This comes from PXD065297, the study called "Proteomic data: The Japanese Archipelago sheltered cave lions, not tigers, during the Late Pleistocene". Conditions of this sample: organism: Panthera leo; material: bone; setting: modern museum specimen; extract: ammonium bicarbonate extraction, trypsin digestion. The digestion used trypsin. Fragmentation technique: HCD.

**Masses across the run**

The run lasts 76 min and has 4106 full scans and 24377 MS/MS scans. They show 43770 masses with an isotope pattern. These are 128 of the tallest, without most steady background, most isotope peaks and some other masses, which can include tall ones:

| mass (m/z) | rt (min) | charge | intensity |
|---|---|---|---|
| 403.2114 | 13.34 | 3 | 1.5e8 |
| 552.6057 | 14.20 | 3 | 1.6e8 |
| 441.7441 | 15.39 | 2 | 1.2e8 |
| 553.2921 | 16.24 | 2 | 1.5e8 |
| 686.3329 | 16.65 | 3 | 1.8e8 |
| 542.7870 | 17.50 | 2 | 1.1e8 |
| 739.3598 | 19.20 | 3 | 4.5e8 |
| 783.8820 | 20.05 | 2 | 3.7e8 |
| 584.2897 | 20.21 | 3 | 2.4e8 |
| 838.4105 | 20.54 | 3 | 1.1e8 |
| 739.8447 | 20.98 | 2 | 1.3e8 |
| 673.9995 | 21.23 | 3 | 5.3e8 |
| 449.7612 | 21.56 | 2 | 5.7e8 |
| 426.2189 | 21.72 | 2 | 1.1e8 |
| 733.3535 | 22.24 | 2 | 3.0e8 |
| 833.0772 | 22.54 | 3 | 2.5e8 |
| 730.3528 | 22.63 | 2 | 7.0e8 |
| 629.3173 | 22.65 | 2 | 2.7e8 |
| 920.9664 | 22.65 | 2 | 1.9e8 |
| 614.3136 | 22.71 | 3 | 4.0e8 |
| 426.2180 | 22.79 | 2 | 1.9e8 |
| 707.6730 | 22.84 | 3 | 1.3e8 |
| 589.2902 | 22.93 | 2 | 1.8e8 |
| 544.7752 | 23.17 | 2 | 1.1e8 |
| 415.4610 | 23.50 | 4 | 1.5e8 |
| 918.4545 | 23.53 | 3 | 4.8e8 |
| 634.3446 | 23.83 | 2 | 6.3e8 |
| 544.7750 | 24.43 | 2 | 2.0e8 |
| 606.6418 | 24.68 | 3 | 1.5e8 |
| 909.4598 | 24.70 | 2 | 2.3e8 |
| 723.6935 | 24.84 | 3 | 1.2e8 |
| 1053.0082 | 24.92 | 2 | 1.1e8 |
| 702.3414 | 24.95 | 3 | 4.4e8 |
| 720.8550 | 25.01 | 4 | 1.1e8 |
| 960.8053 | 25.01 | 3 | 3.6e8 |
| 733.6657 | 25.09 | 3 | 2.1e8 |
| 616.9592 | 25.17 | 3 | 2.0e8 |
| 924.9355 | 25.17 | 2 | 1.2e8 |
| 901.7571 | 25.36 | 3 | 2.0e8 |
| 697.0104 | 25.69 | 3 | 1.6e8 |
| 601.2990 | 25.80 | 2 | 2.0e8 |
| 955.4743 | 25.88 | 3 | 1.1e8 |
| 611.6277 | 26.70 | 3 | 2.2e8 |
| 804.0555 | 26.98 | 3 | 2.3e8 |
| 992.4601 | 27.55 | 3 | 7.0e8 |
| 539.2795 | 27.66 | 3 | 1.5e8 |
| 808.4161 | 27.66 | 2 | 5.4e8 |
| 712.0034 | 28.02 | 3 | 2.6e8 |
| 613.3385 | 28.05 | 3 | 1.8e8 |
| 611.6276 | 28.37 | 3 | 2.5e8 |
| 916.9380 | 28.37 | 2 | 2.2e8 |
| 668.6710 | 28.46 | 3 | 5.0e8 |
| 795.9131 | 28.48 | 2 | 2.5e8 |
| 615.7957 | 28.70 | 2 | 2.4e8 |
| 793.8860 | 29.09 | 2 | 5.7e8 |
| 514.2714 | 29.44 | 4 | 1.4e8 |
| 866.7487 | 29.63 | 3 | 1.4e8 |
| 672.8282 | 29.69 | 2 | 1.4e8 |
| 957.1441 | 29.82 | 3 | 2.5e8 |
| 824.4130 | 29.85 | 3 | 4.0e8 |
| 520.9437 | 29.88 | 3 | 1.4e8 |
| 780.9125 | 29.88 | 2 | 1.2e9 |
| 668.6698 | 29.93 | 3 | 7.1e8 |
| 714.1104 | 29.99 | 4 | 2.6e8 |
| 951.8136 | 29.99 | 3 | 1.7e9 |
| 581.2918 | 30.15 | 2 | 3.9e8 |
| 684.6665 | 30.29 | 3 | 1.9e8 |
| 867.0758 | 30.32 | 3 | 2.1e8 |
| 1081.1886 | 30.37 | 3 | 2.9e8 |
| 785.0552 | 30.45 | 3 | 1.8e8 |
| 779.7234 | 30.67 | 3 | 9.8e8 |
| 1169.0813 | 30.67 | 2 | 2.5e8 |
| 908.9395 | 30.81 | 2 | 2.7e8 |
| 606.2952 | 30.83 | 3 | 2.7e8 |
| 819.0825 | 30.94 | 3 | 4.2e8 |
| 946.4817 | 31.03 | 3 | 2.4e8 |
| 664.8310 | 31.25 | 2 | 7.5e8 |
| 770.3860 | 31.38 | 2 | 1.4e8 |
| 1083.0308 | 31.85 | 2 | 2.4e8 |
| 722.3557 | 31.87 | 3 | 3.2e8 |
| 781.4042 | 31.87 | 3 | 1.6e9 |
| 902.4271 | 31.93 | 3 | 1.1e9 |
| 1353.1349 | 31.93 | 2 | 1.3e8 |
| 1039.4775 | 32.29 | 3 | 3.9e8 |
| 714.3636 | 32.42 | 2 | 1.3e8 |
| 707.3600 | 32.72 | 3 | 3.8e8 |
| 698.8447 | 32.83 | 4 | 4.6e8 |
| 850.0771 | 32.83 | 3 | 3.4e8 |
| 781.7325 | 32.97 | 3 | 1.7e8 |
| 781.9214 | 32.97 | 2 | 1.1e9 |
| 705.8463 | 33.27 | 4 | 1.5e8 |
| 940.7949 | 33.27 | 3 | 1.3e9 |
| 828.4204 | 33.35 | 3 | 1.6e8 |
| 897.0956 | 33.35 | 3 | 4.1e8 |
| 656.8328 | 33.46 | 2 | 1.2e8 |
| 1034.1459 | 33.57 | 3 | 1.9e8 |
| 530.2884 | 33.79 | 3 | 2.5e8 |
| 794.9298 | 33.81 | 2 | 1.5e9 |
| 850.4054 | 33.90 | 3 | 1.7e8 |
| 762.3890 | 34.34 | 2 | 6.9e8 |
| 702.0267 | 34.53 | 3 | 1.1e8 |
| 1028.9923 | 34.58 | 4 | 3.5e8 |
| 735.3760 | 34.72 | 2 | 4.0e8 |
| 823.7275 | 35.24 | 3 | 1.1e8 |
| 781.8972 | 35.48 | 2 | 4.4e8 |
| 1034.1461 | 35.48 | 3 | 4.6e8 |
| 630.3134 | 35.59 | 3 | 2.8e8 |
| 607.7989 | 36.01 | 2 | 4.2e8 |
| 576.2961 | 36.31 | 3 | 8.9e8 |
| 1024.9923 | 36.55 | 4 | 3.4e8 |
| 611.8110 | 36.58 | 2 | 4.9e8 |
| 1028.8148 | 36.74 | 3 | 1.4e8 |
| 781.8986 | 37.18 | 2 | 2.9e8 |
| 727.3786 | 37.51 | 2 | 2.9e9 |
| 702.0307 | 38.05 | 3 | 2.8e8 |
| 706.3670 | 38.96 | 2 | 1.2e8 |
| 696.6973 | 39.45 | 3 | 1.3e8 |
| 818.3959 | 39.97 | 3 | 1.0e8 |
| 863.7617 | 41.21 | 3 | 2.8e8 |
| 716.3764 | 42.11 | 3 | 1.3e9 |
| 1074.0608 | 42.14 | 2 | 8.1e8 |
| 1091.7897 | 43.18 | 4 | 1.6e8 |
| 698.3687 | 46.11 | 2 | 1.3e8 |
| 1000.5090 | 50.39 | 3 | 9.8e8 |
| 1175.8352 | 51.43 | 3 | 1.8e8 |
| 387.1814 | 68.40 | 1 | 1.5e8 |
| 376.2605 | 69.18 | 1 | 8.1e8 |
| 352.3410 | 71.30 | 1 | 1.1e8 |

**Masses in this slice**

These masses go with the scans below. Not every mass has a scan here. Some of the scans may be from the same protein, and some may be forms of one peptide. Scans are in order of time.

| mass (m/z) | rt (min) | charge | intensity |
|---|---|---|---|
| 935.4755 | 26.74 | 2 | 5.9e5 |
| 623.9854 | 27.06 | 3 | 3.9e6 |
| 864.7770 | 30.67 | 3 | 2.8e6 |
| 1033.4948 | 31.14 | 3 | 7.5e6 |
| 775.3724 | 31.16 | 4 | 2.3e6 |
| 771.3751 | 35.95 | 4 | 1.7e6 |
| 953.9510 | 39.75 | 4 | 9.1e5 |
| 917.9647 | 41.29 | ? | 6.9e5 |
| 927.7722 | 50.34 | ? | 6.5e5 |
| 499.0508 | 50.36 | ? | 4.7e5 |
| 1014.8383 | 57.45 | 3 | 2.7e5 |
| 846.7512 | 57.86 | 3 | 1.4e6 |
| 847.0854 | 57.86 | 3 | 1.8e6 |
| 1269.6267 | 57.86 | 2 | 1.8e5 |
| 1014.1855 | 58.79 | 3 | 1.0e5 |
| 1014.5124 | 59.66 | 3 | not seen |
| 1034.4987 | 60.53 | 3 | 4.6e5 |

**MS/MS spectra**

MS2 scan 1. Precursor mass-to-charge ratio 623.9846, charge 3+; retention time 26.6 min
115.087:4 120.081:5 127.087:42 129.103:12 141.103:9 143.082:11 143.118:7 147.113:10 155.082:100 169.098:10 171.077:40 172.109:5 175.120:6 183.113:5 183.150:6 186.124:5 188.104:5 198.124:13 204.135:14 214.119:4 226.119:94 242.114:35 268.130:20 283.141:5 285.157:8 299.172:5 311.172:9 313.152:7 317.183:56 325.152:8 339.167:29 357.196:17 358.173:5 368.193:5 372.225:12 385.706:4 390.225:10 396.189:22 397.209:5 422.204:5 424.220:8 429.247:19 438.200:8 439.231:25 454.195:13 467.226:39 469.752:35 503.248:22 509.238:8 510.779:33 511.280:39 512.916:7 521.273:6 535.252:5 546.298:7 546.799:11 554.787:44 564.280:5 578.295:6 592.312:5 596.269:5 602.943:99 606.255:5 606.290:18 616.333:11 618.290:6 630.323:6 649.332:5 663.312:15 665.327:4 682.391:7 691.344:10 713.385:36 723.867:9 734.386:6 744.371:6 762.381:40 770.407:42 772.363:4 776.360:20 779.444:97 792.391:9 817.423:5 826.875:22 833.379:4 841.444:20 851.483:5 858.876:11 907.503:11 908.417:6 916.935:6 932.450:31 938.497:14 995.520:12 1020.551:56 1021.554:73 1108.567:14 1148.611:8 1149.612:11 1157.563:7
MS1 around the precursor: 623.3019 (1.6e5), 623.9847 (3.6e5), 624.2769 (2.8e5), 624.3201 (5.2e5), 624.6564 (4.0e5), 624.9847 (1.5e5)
Best hit: VGPP[+15.9949]GPP[+15.9949]GAP[+15.9949]GPAGPLGEP[+15.9949]GK, more likely than not
Source protein: Collagen type V alpha 2 chain (COL5A2, A0A8C8Y1Z2, Panthera leo), if the peptide is right
Ion assignments: a2 = 129.10 | y1 = 147.11 | y2-H2O = 186.12 | y2 = 204.14 | int GPA = 226.12 | int P[+15.9949]GA = 242.11 | int GPP[+15.9949] = 268.13 | int GPAG = 283.14 | y3-H2O = 299.17 | y3 = 317.18 | int GPP[+15.9949]G = 325.15 | int PP[+15.9949]GA = 339.17 | y7 2+ = 357.20 | y8 2+ = 385.71 | int P[+15.9949]GPAG = 396.19 | int PLGE = 397.21 | b5 = 424.22 | int P[+15.9949]GPP[+15.9949]G = 438.20 | y10 2+ = 469.75 | y5 = 503.25 | int P[+15.9949]GPP[+15.9949]GA = 509.24 | b6 = 521.27 | int PP[+15.9949]GPP[+15.9949]G = 535.25 | y12 2+ = 554.79 | y6 = 616.33 | b8 = 691.34 | y7 = 713.39 | y16 2+ = 723.87 | a9 = 734.39 | b9-H2O = 744.37 | b9 = 762.38 | y8 = 770.41 | y9 = 841.44 | b11 = 932.45 | y10 = 938.50 | y11 = 995.52 | y12 = 1108.57 | b14 = 1157.56

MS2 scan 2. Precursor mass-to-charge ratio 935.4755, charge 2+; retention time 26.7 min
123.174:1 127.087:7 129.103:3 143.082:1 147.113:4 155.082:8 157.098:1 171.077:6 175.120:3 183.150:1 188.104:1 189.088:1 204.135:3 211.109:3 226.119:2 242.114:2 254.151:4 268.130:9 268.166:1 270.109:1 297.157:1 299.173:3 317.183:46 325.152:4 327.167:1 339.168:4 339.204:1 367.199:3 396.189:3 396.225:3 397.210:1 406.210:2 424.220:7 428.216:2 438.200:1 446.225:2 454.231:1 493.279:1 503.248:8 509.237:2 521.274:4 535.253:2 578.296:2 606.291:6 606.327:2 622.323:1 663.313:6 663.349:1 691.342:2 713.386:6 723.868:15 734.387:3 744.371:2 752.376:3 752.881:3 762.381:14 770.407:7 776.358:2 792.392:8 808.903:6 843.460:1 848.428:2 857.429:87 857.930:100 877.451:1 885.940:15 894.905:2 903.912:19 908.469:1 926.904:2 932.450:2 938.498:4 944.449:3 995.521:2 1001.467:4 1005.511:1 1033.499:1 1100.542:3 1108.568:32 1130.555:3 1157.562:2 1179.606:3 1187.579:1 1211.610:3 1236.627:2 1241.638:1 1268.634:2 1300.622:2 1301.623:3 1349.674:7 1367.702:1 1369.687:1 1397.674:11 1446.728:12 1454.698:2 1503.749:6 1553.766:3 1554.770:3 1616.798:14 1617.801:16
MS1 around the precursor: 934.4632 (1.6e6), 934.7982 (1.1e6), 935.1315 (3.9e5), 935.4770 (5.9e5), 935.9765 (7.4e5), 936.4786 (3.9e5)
Best hit: VGPP[+15.9949]GPP[+15.9949]GAP[+15.9949]GPAGPLGEP[+15.9949]GK, highly likely
Source protein: Collagen type V alpha 2 chain (COL5A2, A0A8C8Y1Z2, Panthera leo)
Ion assignments: int GP-CO = 127.09 | a2 = 129.10 | int P[+15.9949]G-CO = 143.08 | y1 = 147.11 | int GP = 155.08 | b2 = 157.10 | int P[+15.9949]G = 171.08 | y2 = 204.14 | int PP[+15.9949] = 211.11 | int GPA = 226.12 | int P[+15.9949]GA = 242.11 | b3 = 254.15 | int GPP[+15.9949] = 268.13 | int GPL = 268.17 | y3-H2O = 299.17 | y3 = 317.18 | int GPP[+15.9949]G = 325.15 | int PP[+15.9949]GA = 339.17 | a4 = 339.20 | b4 = 367.20 | int P[+15.9949]GPAG = 396.19 | a5 = 396.23 | int PLGE = 397.21 | b5-H2O = 406.21 | b5 = 424.22 | y4-H2O = 428.22 | int P[+15.9949]GPP[+15.9949]G = 438.20 | y4 = 446.23 | a6 = 493.28 | y5 = 503.25 | int P[+15.9949]GPP[+15.9949]GA = 509.24 | b6 = 521.27 | int PP[+15.9949]GPP[+15.9949]G = 535.25 | a8 = 663.35 | b8 = 691.34 | y7 = 713.39 | y16 2+ = 723.87 | a9 = 734.39 | b9-H2O = 744.37 | y17 2+ = 752.38 | y17 2+ isotope = 752.88 | b9 = 762.38 | y8 = 770.41 | y18 2+ = 808.90 | y19-H2O 2+ = 848.43 | y19 2+ = 857.43 | y19 2+ isotope = 857.93 | y20 2+ = 885.94 | b11 = 932.45 | y10 = 938.50 | y11 = 995.52 | b13 = 1100.54 | y12 = 1108.57 | b14 = 1157.56 | y13 = 1179.61 | y14 = 1236.63 | y15 = 1349.67 | b16 = 1367.70 | y16 = 1446.73 | y17 = 1503.75 | b18 = 1553.77 | b18 isotope = 1554.77 | y18 = 1616.80 | y18 isotope = 1617.80

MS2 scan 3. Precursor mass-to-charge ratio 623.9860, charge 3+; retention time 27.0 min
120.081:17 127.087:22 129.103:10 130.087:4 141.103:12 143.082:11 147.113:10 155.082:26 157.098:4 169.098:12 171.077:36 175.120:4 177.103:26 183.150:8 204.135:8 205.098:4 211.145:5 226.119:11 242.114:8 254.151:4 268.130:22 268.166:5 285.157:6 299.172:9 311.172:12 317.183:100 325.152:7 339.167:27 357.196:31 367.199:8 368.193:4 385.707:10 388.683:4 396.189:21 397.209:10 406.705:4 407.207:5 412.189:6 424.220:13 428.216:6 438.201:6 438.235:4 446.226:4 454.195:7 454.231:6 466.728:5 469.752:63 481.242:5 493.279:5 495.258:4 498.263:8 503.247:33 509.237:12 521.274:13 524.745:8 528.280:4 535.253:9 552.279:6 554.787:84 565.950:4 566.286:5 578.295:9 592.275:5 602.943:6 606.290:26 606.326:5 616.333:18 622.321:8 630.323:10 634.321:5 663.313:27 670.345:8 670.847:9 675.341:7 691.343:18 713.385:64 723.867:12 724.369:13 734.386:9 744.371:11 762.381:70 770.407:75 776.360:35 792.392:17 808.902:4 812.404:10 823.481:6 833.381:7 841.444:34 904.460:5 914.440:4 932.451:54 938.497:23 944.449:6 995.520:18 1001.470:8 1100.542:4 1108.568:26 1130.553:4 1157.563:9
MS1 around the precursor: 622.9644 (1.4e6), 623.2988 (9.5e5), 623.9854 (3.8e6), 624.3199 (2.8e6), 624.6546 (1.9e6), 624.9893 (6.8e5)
Same neutral mass as scan 2, at another charge and at about the same time. Recurring here: that scan's y5, y7, y8, y10, y11, y12, y16 2+ and y18 2+.
Best hit: VGPP[+15.9949]GPP[+15.9949]GAP[+15.9949]GPAGPLGEP[+15.9949]GK, highly likely
Source protein: Collagen type V alpha 2 chain (COL5A2, A0A8C8Y1Z2, Panthera leo)
Ion assignments: int GP-CO = 127.09 | a2 = 129.10 | y1-NH3 = 130.09 | int PA-CO = 141.10 | int P[+15.9949]G-CO = 143.08 | y1 = 147.11 | int GP = 155.08 | b2 = 157.10 | int PA = 169.10 | int P[+15.9949]G = 171.08 | int PL-CO = 183.15 | y2 = 204.14 | int PL = 211.15 | int GPA = 226.12 | int P[+15.9949]GA = 242.11 | b3 = 254.15 | int GPP[+15.9949] = 268.13 | int GPL = 268.17 | y3-H2O = 299.17 | y3 = 317.18 | int GPP[+15.9949]G = 325.15 | int PP[+15.9949]GA = 339.17 | y7 2+ = 357.20 | b4 = 367.20 | y8 2+ = 385.71 | int P[+15.9949]GPAG = 396.19 | int PLGE = 397.21 | b5 = 424.22 | y4-H2O = 428.22 | int P[+15.9949]GPP[+15.9949]G = 438.20 | y4 = 446.23 | y10 2+ = 469.75 | a6 = 493.28 | y11 2+ = 498.26 | y5 = 503.25 | int P[+15.9949]GPP[+15.9949]GA = 509.24 | b6 = 521.27 | int PP[+15.9949]GPP[+15.9949]G = 535.25 | y12 2+ = 554.79 | a7 = 606.33 | y6 = 616.33 | b7 = 634.32 | y15 2+ = 675.34 | b8 = 691.34 | y7 = 713.39 | y16 2+ = 723.87 | y16 2+ isotope = 724.37 | a9 = 734.39 | b9-H2O = 744.37 | b9 = 762.38 | y8 = 770.41 | y18 2+ = 808.90 | y9 = 841.44 | a11 = 904.46 | b11-H2O = 914.44 | b11 = 932.45 | y10 = 938.50 | y11 = 995.52 | b13 = 1100.54 | y12 = 1108.57 | b14 = 1157.56

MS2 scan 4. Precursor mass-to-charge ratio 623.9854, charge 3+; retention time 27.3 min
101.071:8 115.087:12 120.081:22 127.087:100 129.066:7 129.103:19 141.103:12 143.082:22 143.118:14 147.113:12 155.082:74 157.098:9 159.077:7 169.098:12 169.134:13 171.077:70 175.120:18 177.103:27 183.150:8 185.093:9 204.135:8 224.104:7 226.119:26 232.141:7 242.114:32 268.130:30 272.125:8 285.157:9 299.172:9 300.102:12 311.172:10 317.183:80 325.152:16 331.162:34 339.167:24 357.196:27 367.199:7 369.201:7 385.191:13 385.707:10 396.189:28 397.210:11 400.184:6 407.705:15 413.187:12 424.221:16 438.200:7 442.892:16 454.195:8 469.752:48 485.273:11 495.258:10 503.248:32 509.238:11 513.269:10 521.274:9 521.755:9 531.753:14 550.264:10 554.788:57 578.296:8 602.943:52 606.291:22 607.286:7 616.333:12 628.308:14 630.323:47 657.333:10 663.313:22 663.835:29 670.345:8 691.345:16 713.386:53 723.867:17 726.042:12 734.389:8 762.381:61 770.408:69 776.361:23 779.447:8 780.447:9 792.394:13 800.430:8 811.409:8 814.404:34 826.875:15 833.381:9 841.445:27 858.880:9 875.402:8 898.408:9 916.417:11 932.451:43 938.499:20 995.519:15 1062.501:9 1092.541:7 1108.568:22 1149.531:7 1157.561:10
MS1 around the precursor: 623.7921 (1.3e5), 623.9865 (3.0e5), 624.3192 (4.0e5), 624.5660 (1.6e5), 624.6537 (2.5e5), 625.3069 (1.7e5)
Same precursor as scan 3 and at about the same time. Recurring here: scan 3's y8 2+, y9, y10, y10 2+, y11, y12, y12 2+ and y16 2+.
Best hit: VGPP[+15.9949]GPP[+15.9949]GAP[+15.9949]GPAGPLGEP[+15.9949]GK, more likely than not
Source protein: Collagen type V alpha 2 chain (COL5A2, A0A8C8Y1Z2, Panthera leo), if the peptide is right
Ion assignments: a2 = 129.10 | y1 = 147.11 | b2 = 157.10 | y2 = 204.14 | int GPA = 226.12 | int P[+15.9949]GA = 242.11 | int GPP[+15.9949] = 268.13 | y3-H2O = 299.17 | y3 = 317.18 | int GPP[+15.9949]G = 325.15 | int PP[+15.9949]GA = 339.17 | y7 2+ = 357.20 | b4 = 367.20 | y8 2+ = 385.71 | int P[+15.9949]GPAG = 396.19 | int PLGE = 397.21 | b5 = 424.22 | int P[+15.9949]GPP[+15.9949]G = 438.20 | y10 2+ = 469.75 | y5 = 503.25 | int P[+15.9949]GPP[+15.9949]GA = 509.24 | b6 = 521.27 | y12 2+ = 554.79 | y6 = 616.33 | b8 = 691.35 | y7 = 713.39 | y16 2+ = 723.87 | a9 = 734.39 | b9 = 762.38 | y8 = 770.41 | y9 = 841.45 | b11 = 932.45 | y10 = 938.50 | y11 = 995.52 | y12 = 1108.57 | b14 = 1157.56

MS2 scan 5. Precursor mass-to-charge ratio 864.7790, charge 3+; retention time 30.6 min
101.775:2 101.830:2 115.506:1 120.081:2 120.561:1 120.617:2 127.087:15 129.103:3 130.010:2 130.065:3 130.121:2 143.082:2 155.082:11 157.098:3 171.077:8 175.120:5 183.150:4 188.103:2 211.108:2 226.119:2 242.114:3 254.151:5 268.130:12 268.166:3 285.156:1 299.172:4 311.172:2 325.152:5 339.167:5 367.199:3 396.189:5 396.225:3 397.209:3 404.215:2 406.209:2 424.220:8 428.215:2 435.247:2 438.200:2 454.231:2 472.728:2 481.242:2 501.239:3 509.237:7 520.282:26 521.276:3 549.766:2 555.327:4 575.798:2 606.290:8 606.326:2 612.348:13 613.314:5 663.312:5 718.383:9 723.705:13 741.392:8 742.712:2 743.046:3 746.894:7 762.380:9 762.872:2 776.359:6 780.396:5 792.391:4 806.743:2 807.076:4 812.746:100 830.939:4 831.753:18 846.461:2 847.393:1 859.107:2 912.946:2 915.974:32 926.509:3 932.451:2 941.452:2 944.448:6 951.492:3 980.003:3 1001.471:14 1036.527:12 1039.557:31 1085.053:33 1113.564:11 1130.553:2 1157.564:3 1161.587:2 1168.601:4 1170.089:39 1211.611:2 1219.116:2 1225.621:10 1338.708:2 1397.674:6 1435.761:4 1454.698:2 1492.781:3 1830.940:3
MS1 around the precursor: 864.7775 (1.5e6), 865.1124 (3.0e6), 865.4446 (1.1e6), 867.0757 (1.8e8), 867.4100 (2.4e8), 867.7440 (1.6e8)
Relative to scan 2, this peptide measures about 722.38 Da heavier. Shared peaks include scan 2's b2, b3, b4, b5, b6, b9, b11 and b14. Moved by the same mass: that scan's y2 to 926.51 (y9 here), y3 to 1039.56 (y10 here), y4 to 1168.60 (y11 here), y5 to 1225.62 (y12 here), y7 to 1435.76 (y14 here).
Best hit: VGPP[+15.9949]GPP[+15.9949]GAP[+15.9949]GPAGPLGEP[+15.9949]GKEGPP[+15.9949]GLR, more likely than not
Source protein: Collagen type V alpha 2 chain (COL5A2, A0A8C8Y1Z2, Panthera leo), if the peptide is right
Ion assignments: int GP-CO = 127.09 | a2 = 129.10 | int P[+15.9949]G-CO = 143.08 | int GP = 155.08 | b2 = 157.10 | int P[+15.9949]G = 171.08 | y1 = 175.12 | int PP[+15.9949] = 211.11 | int GPA = 226.12 | int P[+15.9949]GA = 242.11 | b3 = 254.15 | int GPP[+15.9949] = 268.13 | int GPL = 268.17 | int P[+15.9949]GK = 299.17 | int GPP[+15.9949]G = 325.15 | int PP[+15.9949]GA = 339.17 | b4 = 367.20 | int P[+15.9949]GPAG = 396.19 | a5 = 396.23 | int PLGE = 397.21 | b5-H2O = 406.21 | b5 = 424.22 | int EP[+15.9949]GK = 428.22 | y8 2+ = 435.25 | int P[+15.9949]GPP[+15.9949]G = 438.20 | int P[+15.9949]GPP[+15.9949]GA = 509.24 | y10 2+ = 520.28 | b6 = 521.28 | y5 = 555.33 | y11-H2O 2+ = 575.80 | y6 = 612.35 | y12 2+ = 613.31 | y14 2+ = 718.38 | y7 = 741.39 | y15 2+ = 746.89 | b9 = 762.38 | y25 3+ = 780.40 | y26 3+ = 812.75 | y17 2+ = 830.94 | y27 3+ = 831.75 | p-NH3 3+ = 859.11 | y19 2+ = 915.97 | y9 = 926.51 | b11 = 932.45 | y20 2+ = 951.49 | y21 2+ = 980.00 | y22 2+ = 1036.53 | y10 = 1039.56 | y23 2+ = 1085.05 | y24 2+ = 1113.56 | b14 = 1157.56 | y11 = 1168.60 | y25 2+ = 1170.09 | y12 = 1225.62 | y13 = 1338.71 | y14 = 1435.76 | y15 = 1492.78 | y19 = 1830.94

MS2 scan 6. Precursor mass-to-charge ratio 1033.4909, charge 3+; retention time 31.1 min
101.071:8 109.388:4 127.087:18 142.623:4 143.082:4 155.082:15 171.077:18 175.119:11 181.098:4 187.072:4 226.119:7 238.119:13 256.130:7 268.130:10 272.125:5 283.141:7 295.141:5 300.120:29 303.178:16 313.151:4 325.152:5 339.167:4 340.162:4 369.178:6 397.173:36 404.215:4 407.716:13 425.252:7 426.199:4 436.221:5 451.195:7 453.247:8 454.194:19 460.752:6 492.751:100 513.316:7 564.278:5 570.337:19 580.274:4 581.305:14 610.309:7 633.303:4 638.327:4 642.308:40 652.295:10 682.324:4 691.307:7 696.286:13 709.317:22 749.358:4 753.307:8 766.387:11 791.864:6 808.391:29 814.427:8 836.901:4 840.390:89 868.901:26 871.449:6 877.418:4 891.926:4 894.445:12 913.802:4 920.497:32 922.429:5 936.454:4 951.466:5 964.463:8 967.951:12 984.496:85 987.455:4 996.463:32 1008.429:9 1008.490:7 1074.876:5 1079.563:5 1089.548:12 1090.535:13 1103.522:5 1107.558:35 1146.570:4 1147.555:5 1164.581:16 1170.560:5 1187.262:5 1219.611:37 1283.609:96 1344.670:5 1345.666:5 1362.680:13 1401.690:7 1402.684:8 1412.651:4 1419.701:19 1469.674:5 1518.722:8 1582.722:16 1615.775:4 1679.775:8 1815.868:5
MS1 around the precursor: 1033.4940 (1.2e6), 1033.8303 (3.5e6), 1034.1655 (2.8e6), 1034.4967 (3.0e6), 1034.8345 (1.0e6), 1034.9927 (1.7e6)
Best hit: GPQGLQGQQGGVGPTGPP[+15.9949]GEP[+15.9949]GEP[+15.9949]GPM[+15.9949]GPIGAR, about even; else GPQGLQGQQGGVGPTGPP[+15.9949]GEP[+15.9949]GEP[+15.9949]GP[+15.9949]MGPIGAR, less likely
Localization is not certain.
Source protein: Collagen type V alpha 2 chain (COL5A2, A0A8C8Y1Z2, Panthera leo), if the peptide is right
Ion assignments under the best match: Imm-Q = 101.07 | a2 = 127.09 | int P[+15.9949]G-CO = 143.08 | b2 = 155.08 | int P[+15.9949]G = 171.08 | y1 = 175.12 | int GE = 187.07 | int PQ = 226.12 | int GPT-H2O = 238.12 | int GPT = 256.13 | int GPP[+15.9949] = 268.13 | b3 = 283.14 | int P[+15.9949]GE = 300.12 | y3 = 303.18 | int GPTG = 313.15 | int GPP[+15.9949]G = 325.15 | b4 = 340.16 | int TGPP[+15.9949] = 369.18 | int PP[+15.9949]GE = 397.17 | y8 2+ = 407.72 | a5 = 425.25 | b5 = 453.25 | y10-CH4SO 2+ = 460.75 | y10 2+ = 492.75 | y5 = 513.32 | b6-NH3 = 564.28 | y6 = 570.34 | b6 = 581.31 | y13-CH4SO 2+ = 610.31 | y13-H2O 2+ = 633.30 | b7 = 638.33 | y13 2+ = 642.31 | b8-NH3 = 749.36 | b8 = 766.39 | y16 2+ = 791.86 | y17-CH4SO 2+ = 808.39 | y8 = 814.43 | y18-CH4SO 2+ = 836.90 | y17 2+ = 840.39 | y18 2+ = 868.90 | y9 = 871.45 | b9-NH3 = 877.42 | b9 = 894.45 | y10-CH4SO = 920.50 | b10 = 951.47 | y21-CH4SO 2+ = 964.46 | y20 2+ = 967.95 | y10 = 984.50 | y21-H2O 2+ = 987.46 | y21 2+ = 996.46 | b11 = 1008.49 | a12 = 1079.56 | b12-H2O = 1089.55 | b12-NH3 = 1090.54 | b12 = 1107.56 | b13-H2O = 1146.57 | b13-NH3 = 1147.56 | b13 = 1164.58 | y12 = 1170.56 | y13-CH4SO = 1219.61 | y13 = 1283.61 | b15-H2O = 1344.67 | b15-H2O isotope = 1345.67 | b15 = 1362.68 | b16-H2O = 1401.69 | b16-NH3 = 1402.68 | y14 = 1412.65 | b16 = 1419.70 | y15 = 1469.67 | y16-CH4SO = 1518.72 | y16 = 1582.72 | y17-CH4SO = 1615.78 | y17 = 1679.78 | b20 = 1815.87

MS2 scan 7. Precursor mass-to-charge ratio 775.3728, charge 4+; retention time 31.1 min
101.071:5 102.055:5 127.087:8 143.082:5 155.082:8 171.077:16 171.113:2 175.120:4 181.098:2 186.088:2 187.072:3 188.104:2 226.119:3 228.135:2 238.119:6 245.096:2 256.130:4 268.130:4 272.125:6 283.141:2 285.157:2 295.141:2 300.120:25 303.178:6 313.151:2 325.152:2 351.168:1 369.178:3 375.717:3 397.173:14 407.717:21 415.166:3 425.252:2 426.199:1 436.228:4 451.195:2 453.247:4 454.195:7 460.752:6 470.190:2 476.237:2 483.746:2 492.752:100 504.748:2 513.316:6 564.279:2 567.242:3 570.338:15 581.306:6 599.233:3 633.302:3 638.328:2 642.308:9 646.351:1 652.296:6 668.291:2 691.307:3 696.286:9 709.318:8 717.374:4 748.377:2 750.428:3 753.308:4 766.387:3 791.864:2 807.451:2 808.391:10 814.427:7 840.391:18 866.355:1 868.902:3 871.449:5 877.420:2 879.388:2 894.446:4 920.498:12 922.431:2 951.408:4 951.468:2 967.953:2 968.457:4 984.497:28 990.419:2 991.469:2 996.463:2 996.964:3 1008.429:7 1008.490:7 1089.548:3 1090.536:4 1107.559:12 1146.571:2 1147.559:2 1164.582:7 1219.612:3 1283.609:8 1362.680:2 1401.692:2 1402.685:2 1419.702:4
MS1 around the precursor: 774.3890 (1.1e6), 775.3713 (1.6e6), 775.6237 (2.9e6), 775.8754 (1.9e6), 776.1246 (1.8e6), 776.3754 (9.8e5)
Best hit: GPQGLQGQQGGVGPTGPP[+15.9949]GEP[+15.9949]GEP[+15.9949]GPM[+15.9949]GPIGAR, more likely than not
Source protein: Collagen type V alpha 2 chain (COL5A2, A0A8C8Y1Z2, Panthera leo), if the peptide is right
Ion assignments: Imm-Q = 101.07 | Imm-E = 102.06 | a2 = 127.09 | int P[+15.9949]G-CO = 143.08 | b2 = 155.08 | int P[+15.9949]G = 171.08 | int GL = 171.11 | y1 = 175.12 | int QG = 186.09 | int GE = 187.07 | int PQ = 226.12 | int GPT-H2O = 238.12 | int PM[+15.9949] = 245.10 | int GPT = 256.13 | int GPP[+15.9949] = 268.13 | b3 = 283.14 | int P[+15.9949]GE = 300.12 | y3 = 303.18 | int GPTG = 313.15 | int GPP[+15.9949]G = 325.15 | int TGPP[+15.9949] = 369.18 | y8-CH4SO 2+ = 375.72 | int PP[+15.9949]GE = 397.17 | y8 2+ = 407.72 | int P[+15.9949]GPM[+15.9949] = 415.17 | a5 = 425.25 | y9 2+ = 436.23 | b5 = 453.25 | y10-CH4SO 2+ = 460.75 | int P[+15.9949]GEP[+15.9949]G = 470.19 | y10 2+ = 492.75 | y5 = 513.32 | b6-NH3 = 564.28 | int PP[+15.9949]GEP[+15.9949]G = 567.24 | y6 = 570.34 | b6 = 581.31 | int P[+15.9949]GEP[+15.9949]GE = 599.23 | y13-H2O 2+ = 633.30 | b7 = 638.33 | y13 2+ = 642.31 | y7 = 717.37 | b8-H2O = 748.38 | y8-CH4SO = 750.43 | b8 = 766.39 | y16 2+ = 791.86 | y9-CH4SO = 807.45 | y17-CH4SO 2+ = 808.39 | y8 = 814.43 | y17 2+ = 840.39 | y18 2+ = 868.90 | y9 = 871.45 | b9-NH3 = 877.42 | b9 = 894.45 | y10-CH4SO = 920.50 | b10 = 951.47 | y20 2+ = 967.95 | y20 2+ isotope = 968.46 | y10 = 984.50 | b11-NH3 = 991.47 | y21 2+ = 996.46 | y21 2+ isotope = 996.96 | b11 = 1008.49 | b12-H2O = 1089.55 | b12-NH3 = 1090.54 | b12 = 1107.56 | b13-H2O = 1146.57 | b13-NH3 = 1147.56 | b13 = 1164.58 | y13-CH4SO = 1219.61 | y13 = 1283.61 | b15 = 1362.68 | b16-H2O = 1401.69 | b16-NH3 = 1402.69 | b16 = 1419.70

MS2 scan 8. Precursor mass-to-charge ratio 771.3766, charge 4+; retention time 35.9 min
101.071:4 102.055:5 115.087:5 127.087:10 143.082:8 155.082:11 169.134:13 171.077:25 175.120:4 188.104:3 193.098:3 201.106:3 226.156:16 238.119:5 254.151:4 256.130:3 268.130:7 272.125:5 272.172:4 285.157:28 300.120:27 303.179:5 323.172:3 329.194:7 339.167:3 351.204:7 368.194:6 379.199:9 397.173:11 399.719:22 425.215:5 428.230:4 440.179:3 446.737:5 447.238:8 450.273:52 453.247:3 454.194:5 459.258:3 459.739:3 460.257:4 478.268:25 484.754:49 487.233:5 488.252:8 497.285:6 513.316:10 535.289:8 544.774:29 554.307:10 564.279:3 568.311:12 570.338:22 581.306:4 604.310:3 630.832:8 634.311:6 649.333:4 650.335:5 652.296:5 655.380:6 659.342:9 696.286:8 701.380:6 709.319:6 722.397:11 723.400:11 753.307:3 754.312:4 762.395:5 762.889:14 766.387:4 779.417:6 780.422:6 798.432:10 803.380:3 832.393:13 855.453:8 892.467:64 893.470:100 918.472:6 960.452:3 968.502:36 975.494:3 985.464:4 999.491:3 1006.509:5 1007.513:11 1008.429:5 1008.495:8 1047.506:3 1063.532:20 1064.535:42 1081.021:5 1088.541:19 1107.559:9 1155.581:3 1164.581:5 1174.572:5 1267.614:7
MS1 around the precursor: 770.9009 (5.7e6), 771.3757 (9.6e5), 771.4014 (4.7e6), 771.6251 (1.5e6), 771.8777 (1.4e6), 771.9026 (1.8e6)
Best hit: GPQGLQGQQGGVGPTGPP[+15.9949]GEP[+15.9949]GEP[+15.9949]GPMGPIGAR, more likely than not
Source protein: Collagen type V alpha 2 chain (COL5A2, A0A8C8Y1Z2, Panthera leo), if the peptide is right
Ion assignments: Imm-Q = 101.07 | Imm-E = 102.06 | a2 = 127.09 | b2 = 155.08 | y1 = 175.12 | int GPT-H2O = 238.12 | int VGP = 254.15 | int GPT = 256.13 | int GPP[+15.9949] = 268.13 | int P[+15.9949]GE = 300.12 | y3 = 303.18 | int PP[+15.9949]GE = 397.17 | y8 2+ = 399.72 | y9 2+ = 428.23 | b5 = 453.25 | y10 2+ = 484.75 | y5 = 513.32 | b6-NH3 = 564.28 | y6 = 570.34 | b6 = 581.31 | y13 2+ = 634.31 | y7 = 701.38 | b8 = 766.39 | y8 = 798.43 | y17 2+ = 832.39 | y9 = 855.45 | y10 = 968.50 | b11 = 1008.50 | b12 = 1107.56 | b13 = 1164.58 | y13 = 1267.61

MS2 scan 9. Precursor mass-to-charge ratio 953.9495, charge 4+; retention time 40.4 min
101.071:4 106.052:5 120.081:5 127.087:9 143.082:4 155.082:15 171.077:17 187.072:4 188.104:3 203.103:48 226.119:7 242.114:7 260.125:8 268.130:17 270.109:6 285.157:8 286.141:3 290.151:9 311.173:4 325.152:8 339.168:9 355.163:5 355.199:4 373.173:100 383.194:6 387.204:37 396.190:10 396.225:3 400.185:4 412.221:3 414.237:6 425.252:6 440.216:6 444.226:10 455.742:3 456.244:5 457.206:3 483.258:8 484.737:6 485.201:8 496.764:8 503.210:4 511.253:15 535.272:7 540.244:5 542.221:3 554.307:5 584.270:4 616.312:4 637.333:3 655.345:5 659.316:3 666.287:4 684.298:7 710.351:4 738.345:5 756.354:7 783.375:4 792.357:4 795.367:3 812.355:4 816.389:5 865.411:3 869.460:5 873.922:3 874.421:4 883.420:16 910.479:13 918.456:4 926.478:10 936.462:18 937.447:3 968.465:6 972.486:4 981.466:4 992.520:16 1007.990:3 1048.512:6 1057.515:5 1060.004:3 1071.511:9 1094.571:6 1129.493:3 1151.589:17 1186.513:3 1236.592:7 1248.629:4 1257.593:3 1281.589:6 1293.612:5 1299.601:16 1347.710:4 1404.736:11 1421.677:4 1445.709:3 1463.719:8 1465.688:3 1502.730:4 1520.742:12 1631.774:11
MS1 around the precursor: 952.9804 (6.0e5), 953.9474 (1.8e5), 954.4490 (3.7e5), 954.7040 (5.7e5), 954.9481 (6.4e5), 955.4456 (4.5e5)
Best hit: no peptide assigned

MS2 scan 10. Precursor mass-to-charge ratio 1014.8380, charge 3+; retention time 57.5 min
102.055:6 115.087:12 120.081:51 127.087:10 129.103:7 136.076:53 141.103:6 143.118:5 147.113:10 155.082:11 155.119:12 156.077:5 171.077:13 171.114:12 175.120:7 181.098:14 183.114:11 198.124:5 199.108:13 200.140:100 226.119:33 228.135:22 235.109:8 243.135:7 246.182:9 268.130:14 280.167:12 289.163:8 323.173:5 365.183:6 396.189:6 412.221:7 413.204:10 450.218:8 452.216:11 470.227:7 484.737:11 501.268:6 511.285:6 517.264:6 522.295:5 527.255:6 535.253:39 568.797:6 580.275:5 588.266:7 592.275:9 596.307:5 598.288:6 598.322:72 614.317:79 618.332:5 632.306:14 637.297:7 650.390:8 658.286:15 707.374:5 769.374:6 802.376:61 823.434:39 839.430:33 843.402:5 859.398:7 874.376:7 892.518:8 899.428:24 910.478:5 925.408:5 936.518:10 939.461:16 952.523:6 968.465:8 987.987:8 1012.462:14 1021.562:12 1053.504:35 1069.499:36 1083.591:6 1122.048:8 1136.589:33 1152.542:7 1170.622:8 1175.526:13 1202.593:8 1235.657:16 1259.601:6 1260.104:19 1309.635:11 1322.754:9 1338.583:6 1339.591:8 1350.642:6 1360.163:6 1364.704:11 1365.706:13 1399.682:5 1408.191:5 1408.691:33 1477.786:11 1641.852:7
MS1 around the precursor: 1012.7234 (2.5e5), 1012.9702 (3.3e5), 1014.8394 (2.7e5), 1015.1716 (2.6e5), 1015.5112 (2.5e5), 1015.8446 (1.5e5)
Best hit: NIPTVN[+0.9840]ENLENYYLEVN[+0.9840]ELEKFEVK, about even; else NIPTVNEN[+0.9840]LENYYLEVN[+0.9840]ELEKFEVK, less likely; else NIPTVNENLEN[+0.9840]YYLEVN[+0.9840]ELEKFEVK, less likely
Localization is not certain.
Source protein: Lumican (LUM, A0A8C8WNA7, Panthera leo)
Ion assignments under the best match: Imm-E = 102.06 | Imm-F = 120.08 | y1-H2O = 129.10 | Imm-Y = 136.08 | y1 = 147.11 | a2 = 200.14 | b2 = 228.14 | y2 = 246.18 | int PTVN[+0.9840] = 413.20 | y8 2+ = 511.29 | y4 = 522.30 | y9 2+ = 568.80 | y10 2+ = 618.33 | y5 = 650.39 | b7 = 769.37 | y7 = 892.52 | y8 = 1021.56 | y9 = 1136.59 | y10 = 1235.66 | y20 2+ = 1259.60 | y11 = 1364.70 | y11 isotope = 1365.71 | y23-NH3 2+ = 1399.68 | y23 2+ = 1408.19 | y12 = 1477.79

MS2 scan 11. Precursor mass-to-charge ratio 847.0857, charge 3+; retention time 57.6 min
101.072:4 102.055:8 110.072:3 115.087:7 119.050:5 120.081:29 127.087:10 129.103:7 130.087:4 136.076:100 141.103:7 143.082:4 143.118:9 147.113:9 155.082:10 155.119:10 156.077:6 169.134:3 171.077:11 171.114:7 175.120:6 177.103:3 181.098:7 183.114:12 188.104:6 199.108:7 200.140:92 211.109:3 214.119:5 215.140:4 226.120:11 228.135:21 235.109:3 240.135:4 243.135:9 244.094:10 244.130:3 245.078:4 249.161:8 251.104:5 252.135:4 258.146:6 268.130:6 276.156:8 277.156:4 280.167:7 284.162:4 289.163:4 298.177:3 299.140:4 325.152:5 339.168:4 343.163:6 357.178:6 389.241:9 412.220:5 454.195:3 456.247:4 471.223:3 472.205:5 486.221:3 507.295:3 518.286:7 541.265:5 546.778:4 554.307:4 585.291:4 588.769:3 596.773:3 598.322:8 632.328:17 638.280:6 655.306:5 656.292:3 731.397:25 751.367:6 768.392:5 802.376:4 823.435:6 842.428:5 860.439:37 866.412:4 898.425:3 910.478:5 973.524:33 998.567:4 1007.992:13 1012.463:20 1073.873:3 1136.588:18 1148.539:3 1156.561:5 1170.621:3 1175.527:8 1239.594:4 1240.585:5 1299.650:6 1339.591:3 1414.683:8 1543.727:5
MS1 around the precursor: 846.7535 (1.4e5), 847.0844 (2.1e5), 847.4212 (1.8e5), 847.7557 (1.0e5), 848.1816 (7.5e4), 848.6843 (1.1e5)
Best hit: NIPTVNENLEN[+0.9840]YYLEVNELEK with an M+1 precursor, highly likely
Source protein: Lumican (LUM, A0A8C8WNA7, Panthera leo)
Ion assignments: Imm-E = 102.06 | y1-H2O = 129.10 | y1-NH3 = 130.09 | Imm-Y = 136.08 | y1 = 147.11 | int PT-CO = 171.11 | int PT-H2O = 181.10 | int PT = 199.11 | a2 = 200.14 | b2-NH3 = 211.11 | int VN = 214.12 | int LE-CO = 215.14 | b2 = 228.14 | int LE = 243.14 | int NE = 244.09 | int EN[+0.9840] = 245.08 | int YL-CO = 249.16 | y2-H2O = 258.15 | y2 = 276.16 | int YL = 277.16 | int PTV-H2O = 280.17 | int PTV = 298.18 | int VNE-H2O = 325.15 | int ENL-H2O = 339.17 | int VNE = 343.16 | int ENL = 357.18 | y3 = 389.24 | int PTVN = 412.22 | int LEVN = 456.25 | int NENL = 471.22 | int NLEN[+0.9840] = 472.21 | int ENLE = 486.22 | b5-H2O = 507.30 | y4 = 518.29 | int PTVNE = 541.27 | y5 = 632.33 | int PTVNEN = 655.31 | y6 = 731.40 | b7-NH3 = 751.37 | b7 = 768.39 | y7-H2O = 842.43 | y7 = 860.44 | y8 = 973.52 | y9 = 1136.59 | b11 = 1239.59 | y10 = 1299.65 | y11 = 1414.68 | y12 = 1543.73

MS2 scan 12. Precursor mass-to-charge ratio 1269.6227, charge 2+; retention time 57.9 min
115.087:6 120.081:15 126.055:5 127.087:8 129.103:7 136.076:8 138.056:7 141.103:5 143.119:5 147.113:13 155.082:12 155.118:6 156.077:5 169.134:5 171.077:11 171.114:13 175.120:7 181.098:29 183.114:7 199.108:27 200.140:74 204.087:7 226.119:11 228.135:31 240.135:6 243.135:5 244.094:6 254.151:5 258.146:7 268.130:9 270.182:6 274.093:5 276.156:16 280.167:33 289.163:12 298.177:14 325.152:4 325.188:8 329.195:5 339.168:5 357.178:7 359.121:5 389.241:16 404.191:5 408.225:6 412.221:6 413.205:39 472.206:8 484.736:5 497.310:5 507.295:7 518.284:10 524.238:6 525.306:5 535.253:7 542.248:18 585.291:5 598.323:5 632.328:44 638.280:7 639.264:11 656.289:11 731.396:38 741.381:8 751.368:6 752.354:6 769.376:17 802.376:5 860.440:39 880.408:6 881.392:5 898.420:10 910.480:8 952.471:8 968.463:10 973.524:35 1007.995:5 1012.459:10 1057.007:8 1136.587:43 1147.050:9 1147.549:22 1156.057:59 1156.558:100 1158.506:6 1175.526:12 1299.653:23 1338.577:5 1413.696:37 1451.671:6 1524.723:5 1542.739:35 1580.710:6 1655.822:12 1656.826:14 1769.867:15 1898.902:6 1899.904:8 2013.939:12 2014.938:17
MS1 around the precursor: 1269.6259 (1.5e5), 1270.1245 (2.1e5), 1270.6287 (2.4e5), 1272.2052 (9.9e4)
Best hit: NIPTVN[+0.9840]ENLENYYLEVNELEK, highly likely
Source protein: Lumican (LUM, A0A8C8WNA7, Panthera leo)
Ion assignments: y1-H2O = 129.10 | Imm-Y = 136.08 | y1 = 147.11 | int PT-CO = 171.11 | int PT-H2O = 181.10 | int PT = 199.11 | a2 = 200.14 | b2 = 228.14 | int LE = 243.14 | int EN = 244.09 | y2-H2O = 258.15 | y2 = 276.16 | int PTV-H2O = 280.17 | int PTV = 298.18 | b3 = 325.19 | int ENL-H2O = 339.17 | int ENL = 357.18 | int N[+0.9840]EN = 359.12 | y3 = 389.24 | b4-H2O = 408.23 | int PTVN[+0.9840] = 413.21 | int N[+0.9840]ENL = 472.21 | a5 = 497.31 | b5-H2O = 507.30 | y4 = 518.28 | b5 = 525.31 | int PTVN[+0.9840]E = 542.25 | y5 = 632.33 | int PTVN[+0.9840]EN = 656.29 | y6 = 731.40 | a7 = 741.38 | b7-H2O = 751.37 | b7-NH3 = 752.35 | b7 = 769.38 | y7 = 860.44 | y8 = 973.52 | y17 2+ = 1057.01 | y9 = 1136.59 | y19-H2O 2+ = 1147.05 | y19-NH3 2+ = 1147.55 | y19 2+ = 1156.06 | y19 2+ isotope = 1156.56 | y10 = 1299.65 | y11 = 1413.70 | y12-H2O = 1524.72 | y12 = 1542.74 | y13 = 1655.82 | y13 isotope = 1656.83 | y14 = 1769.87 | y15 = 1898.90 | y15 isotope = 1899.90 | y16 = 2013.94 | y16 isotope = 2014.94

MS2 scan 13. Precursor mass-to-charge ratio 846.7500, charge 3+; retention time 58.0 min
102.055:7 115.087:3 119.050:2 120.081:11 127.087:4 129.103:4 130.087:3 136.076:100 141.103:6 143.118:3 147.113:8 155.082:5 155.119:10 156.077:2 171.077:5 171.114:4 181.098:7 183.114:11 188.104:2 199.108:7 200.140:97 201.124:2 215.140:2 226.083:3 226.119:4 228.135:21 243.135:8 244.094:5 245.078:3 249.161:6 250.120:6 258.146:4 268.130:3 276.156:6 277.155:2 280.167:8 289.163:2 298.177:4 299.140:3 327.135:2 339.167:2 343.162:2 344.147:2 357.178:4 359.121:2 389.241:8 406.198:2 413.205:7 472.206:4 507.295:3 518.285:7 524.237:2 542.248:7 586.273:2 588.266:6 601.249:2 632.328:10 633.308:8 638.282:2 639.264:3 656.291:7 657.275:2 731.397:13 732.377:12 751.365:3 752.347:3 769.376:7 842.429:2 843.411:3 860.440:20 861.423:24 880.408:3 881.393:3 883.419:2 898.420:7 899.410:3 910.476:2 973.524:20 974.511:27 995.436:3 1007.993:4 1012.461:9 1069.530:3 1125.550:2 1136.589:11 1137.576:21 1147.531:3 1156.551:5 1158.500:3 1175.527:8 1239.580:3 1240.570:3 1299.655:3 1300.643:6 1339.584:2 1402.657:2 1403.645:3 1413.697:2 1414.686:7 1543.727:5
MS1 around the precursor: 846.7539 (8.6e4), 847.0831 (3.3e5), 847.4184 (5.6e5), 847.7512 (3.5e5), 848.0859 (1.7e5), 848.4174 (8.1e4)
The same neutral mass as scan 12, in a different charge state and at about the same time. Shared peaks include that scan's y4, y5, y6, y7, y8, y9, y10 and y11.
Best hit: NIPTVN[+0.9840]ENLENYYLEVNELEK, highly likely
Source protein: Lumican (LUM, A0A8C8WNA7, Panthera leo)
Ion assignments: Imm-E = 102.06 | y1-H2O = 129.10 | y1-NH3 = 130.09 | Imm-Y = 136.08 | y1 = 147.11 | int PT-CO = 171.11 | int PT-H2O = 181.10 | int TV-H2O = 183.11 | int PT = 199.11 | a2 = 200.14 | int TV = 201.12 | int LE-CO = 215.14 | int EN-H2O = 226.08 | b2 = 228.14 | int LE = 243.14 | int EN = 244.09 | int N[+0.9840]E = 245.08 | int YL-CO = 249.16 | y2-H2O = 258.15 | y2 = 276.16 | int YL = 277.16 | int PTV-H2O = 280.17 | int PTV = 298.18 | int YY-CO = 299.14 | int YY = 327.14 | int ENL-H2O = 339.17 | int EVN = 343.16 | int VN[+0.9840]E = 344.15 | int ENL = 357.18 | int N[+0.9840]EN = 359.12 | y3 = 389.24 | int YLE = 406.20 | int PTVN[+0.9840] = 413.21 | int N[+0.9840]ENL = 472.21 | b5-H2O = 507.30 | y4 = 518.29 | int PTVN[+0.9840]E = 542.25 | y5 = 632.33 | int PTVN[+0.9840]EN = 656.29 | y6 = 731.40 | b7-H2O = 751.37 | b7-NH3 = 752.35 | b7 = 769.38 | y7-H2O = 842.43 | y7-NH3 = 843.41 | y7 = 860.44 | b8 = 883.42 | y8 = 973.52 | b10 = 1125.55 | y9 = 1136.59 | b11 = 1239.58 | y10 = 1299.66 | b12 = 1402.66 | y11 = 1413.70

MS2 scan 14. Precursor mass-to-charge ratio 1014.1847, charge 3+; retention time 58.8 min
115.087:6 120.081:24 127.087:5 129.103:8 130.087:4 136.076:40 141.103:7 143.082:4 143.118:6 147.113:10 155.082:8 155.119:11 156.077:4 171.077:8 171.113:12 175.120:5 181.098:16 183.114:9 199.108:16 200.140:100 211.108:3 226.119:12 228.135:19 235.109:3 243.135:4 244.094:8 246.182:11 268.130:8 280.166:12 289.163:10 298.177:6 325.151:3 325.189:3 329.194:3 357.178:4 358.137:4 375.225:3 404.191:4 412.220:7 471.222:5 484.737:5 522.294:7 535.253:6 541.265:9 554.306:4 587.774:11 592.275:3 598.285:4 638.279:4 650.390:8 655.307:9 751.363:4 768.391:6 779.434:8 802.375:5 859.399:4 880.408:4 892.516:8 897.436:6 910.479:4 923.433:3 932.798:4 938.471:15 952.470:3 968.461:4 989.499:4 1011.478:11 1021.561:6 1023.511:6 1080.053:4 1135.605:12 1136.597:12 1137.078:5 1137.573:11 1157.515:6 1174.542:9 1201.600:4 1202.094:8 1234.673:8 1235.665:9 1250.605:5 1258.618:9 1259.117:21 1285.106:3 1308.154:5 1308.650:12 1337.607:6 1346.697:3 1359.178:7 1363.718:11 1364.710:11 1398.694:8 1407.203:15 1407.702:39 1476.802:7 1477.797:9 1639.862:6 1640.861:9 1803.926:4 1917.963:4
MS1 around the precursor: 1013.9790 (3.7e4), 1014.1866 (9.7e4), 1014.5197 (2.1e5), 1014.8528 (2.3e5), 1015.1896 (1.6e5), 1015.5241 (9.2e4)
Against scan 12, the neutral mass is about 502.30 Da heavier. Recurring here: scan 12's b2, b3 and y1. Moved by the same mass, divided by the ion's charge: scan 12's y17 2+ to 1308.15 (y21 2+ here), y19 2+ to 1407.20 (y23 2+ here).
Best hit: NIPTVNENLENYYLEVNELEKFEVK, almost certain
Source protein: Lumican (LUM, A0A8C8WNA7, Panthera leo)
Ion assignments: Imm-F = 120.08 | y1-H2O = 129.10 | y1-NH3 = 130.09 | Imm-Y = 136.08 | y1 = 147.11 | int PT-CO = 171.11 | int PT-H2O = 181.10 | int PT = 199.11 | a2 = 200.14 | b2-NH3 = 211.11 | b2 = 228.14 | int LE = 243.14 | int NE = 244.09 | y2 = 246.18 | int PTV-H2O = 280.17 | int PTV = 298.18 | b3 = 325.19 | int ENL = 357.18 | int NEN = 358.14 | y3 = 375.23 | int PTVN = 412.22 | int NENL = 471.22 | y4 = 522.29 | int PTVNE = 541.27 | y5 = 650.39 | int PTVNEN = 655.31 | b7-NH3 = 751.36 | b7 = 768.39 | y6 = 779.43 | y7 = 892.52 | y23 3+ = 938.47 | y8 = 1021.56 | y16 2+ = 1023.51 | y17 2+ = 1080.05 | y9 = 1135.61 | y18 2+ = 1137.08 | y18 2+ isotope = 1137.57 | y19 2+ = 1201.60 | y19 2+ isotope = 1202.09 | y10 = 1234.67 | y20 2+ = 1258.62 | y20 2+ isotope = 1259.12 | y21 2+ = 1308.15 | y21 2+ isotope = 1308.65 | y11-NH3 = 1346.70 | y11 = 1363.72 | y11 isotope = 1364.71 | y23-NH3 2+ = 1398.69 | y23 2+ = 1407.20 | y23 2+ isotope = 1407.70 | y12 = 1476.80 | y12 isotope = 1477.80 | y13 = 1639.86 | y13 isotope = 1640.86

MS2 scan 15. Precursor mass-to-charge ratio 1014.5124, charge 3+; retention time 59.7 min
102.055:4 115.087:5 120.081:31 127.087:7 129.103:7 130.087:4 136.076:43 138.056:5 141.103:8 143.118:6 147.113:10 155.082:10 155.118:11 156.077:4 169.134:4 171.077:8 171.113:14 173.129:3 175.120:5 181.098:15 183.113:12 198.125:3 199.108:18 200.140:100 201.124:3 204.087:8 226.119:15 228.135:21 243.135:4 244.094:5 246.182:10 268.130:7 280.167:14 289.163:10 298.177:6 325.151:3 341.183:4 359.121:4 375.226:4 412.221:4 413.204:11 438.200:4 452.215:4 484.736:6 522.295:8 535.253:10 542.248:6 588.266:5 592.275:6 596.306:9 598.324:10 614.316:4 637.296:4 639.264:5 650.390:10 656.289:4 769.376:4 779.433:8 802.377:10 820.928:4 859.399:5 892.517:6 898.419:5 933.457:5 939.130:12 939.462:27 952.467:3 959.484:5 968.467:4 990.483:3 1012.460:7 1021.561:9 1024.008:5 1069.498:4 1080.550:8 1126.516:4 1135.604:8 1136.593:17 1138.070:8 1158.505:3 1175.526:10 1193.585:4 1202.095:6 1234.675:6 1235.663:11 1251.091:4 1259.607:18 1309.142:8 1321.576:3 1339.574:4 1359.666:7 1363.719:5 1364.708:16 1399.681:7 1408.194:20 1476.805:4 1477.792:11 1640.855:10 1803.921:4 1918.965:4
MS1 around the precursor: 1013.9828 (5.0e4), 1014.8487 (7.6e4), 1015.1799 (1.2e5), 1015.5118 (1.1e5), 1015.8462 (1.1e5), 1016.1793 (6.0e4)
Relative to scan 14, this peptide measures about 0.98 Da heavier. The peaks in common include scan 14's y1, y2, y3, y4, y5, y6, y7 and y8. Shifted by that mass: that scan's y9 to 1136.59, y10 to 1235.66, y11 to 1364.71, y12 to 1477.79, y13 to 1640.86.
Best hit: NIPTVNENLENYYLEVN[+0.9840]ELEKFEVK, highly likely
Source protein: Lumican (LUM, A0A8C8WNA7, Panthera leo)
Ion assignments: Imm-E = 102.06 | Imm-F = 120.08 | y1-H2O = 129.10 | y1-NH3 = 130.09 | Imm-Y = 136.08 | y1 = 147.11 | int PT-CO = 171.11 | int TV-CO = 173.13 | int PT-H2O = 181.10 | int TV-H2O = 183.11 | int PT = 199.11 | a2 = 200.14 | int TV = 201.12 | b2 = 228.14 | int LE = 243.14 | int NE = 244.09 | y2 = 246.18 | int PTV-H2O = 280.17 | int PTV = 298.18 | y3 = 375.23 | int PTVN = 412.22 | y4 = 522.30 | y5 = 650.39 | y6 = 779.43 | y13 2+ = 820.93 | y7 = 892.52 | y15 2+ = 959.48 | y8 = 1021.56 | y16 2+ = 1024.01 | y17 2+ = 1080.55 | y9 = 1136.59 | y19-NH3 2+ = 1193.59 | y19 2+ = 1202.10 | y10 = 1235.66 | y11 = 1364.71 | y12 = 1477.79 | y13 = 1640.86 | y14 = 1803.92

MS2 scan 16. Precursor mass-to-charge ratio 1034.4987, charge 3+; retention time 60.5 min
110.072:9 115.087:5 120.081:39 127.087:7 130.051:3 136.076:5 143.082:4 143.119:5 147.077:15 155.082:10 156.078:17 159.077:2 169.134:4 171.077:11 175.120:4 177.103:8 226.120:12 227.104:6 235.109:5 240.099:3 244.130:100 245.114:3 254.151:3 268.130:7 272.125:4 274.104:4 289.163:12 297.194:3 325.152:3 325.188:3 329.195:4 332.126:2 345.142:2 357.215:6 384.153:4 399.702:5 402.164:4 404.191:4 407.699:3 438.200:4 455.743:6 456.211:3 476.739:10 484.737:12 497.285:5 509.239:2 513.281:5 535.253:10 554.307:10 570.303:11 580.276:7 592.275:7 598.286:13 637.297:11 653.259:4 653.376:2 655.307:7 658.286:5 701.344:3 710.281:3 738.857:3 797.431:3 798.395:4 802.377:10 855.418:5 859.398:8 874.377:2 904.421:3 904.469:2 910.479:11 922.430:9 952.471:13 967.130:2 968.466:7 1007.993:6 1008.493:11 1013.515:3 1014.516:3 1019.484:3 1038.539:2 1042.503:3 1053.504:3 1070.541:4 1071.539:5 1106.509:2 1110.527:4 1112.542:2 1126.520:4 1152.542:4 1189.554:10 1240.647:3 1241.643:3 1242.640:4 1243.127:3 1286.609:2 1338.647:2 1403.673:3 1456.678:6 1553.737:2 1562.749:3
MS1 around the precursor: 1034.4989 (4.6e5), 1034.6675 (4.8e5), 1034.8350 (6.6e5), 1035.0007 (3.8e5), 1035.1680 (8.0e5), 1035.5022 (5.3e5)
Best hit: GPEGPPGKPGEDGEPGRNGNPGEVGFAGSPGAR with an M+1 precursor, less likely; else GPEGPPGKPGEDGEPGRN[+0.9840]GNPGEVGFAGSPGAR, less likely
A deamidated peptide is hard to tell from a heavier isotope of the unmodified one.
Source protein: Collagen type V alpha 2 chain (COL5A2, A0A8C8Y1Z2, Panthera leo), if the peptide is right
Ion assignments under the best match: Imm-F = 120.08 | a2 = 127.09 | b2 = 155.08 | y1 = 175.12 | int PGA = 226.12 | b5 = 438.20 | b6 = 535.25 | b7 = 592.28

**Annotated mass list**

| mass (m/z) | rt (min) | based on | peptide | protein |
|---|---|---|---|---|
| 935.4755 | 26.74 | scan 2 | VGPP[+15.9949]GPP[+15.9949]GAP[+15.9949]GPAGPLGEP[+15.9949]GK | COL5A2 |
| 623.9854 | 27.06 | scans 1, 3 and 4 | VGPP[+15.9949]GPP[+15.9949]GAP[+15.9949]GPAGPLGEP[+15.9949]GK | COL5A2 |
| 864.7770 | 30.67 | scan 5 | VGPP[+15.9949]GPP[+15.9949]GAP[+15.9949]GPAGPLGEP[+15.9949]GKEGPP[+15.9949]GLR (uncertain) | COL5A2, if the peptide is right |
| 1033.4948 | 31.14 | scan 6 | GPQGLQGQQGGVGPTGPP[+15.9949]GEP[+15.9949]GEP[+15.9949]GPM[+15.9949]GPIGAR (uncertain) | COL5A2, if the peptide is right |
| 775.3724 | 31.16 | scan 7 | GPQGLQGQQGGVGPTGPP[+15.9949]GEP[+15.9949]GEP[+15.9949]GPM[+15.9949]GPIGAR (uncertain) | COL5A2, if the peptide is right |
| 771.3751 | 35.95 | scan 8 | GPQGLQGQQGGVGPTGPP[+15.9949]GEP[+15.9949]GEP[+15.9949]GPMGPIGAR (uncertain) | COL5A2, if the peptide is right |
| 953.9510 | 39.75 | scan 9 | unknown | - |
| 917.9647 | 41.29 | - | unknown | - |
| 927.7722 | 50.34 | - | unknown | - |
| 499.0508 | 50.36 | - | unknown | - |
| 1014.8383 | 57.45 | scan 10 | NIPTVN[+0.9840]ENLENYYLEVN[+0.9840]ELEKFEVK (site uncertain) | LUM |
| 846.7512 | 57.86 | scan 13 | NIPTVN[+0.9840]ENLENYYLEVNELEK | LUM |
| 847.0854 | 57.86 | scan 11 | NIPTVNENLEN[+0.9840]YYLEVNELEK with an M+1 precursor | LUM |
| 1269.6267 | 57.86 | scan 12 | NIPTVN[+0.9840]ENLENYYLEVNELEK | LUM |
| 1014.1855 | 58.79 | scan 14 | NIPTVNENLENYYLEVNELEKFEVK | LUM |
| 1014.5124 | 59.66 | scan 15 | NIPTVNENLENYYLEVN[+0.9840]ELEKFEVK | LUM |
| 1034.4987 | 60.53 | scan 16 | GPEGPPGKPGEDGEPGRNGNPGEVGFAGSPGAR with an M+1 precursor (only a guess) | COL5A2, if the peptide is right |

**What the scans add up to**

- Scans 10, 11, 12, 13, 14 and 15: 2 peptides of Lumican (LUM, A0A8C8WNA7, Panthera leo). These scans cover residues 269-293 of its 339 residues.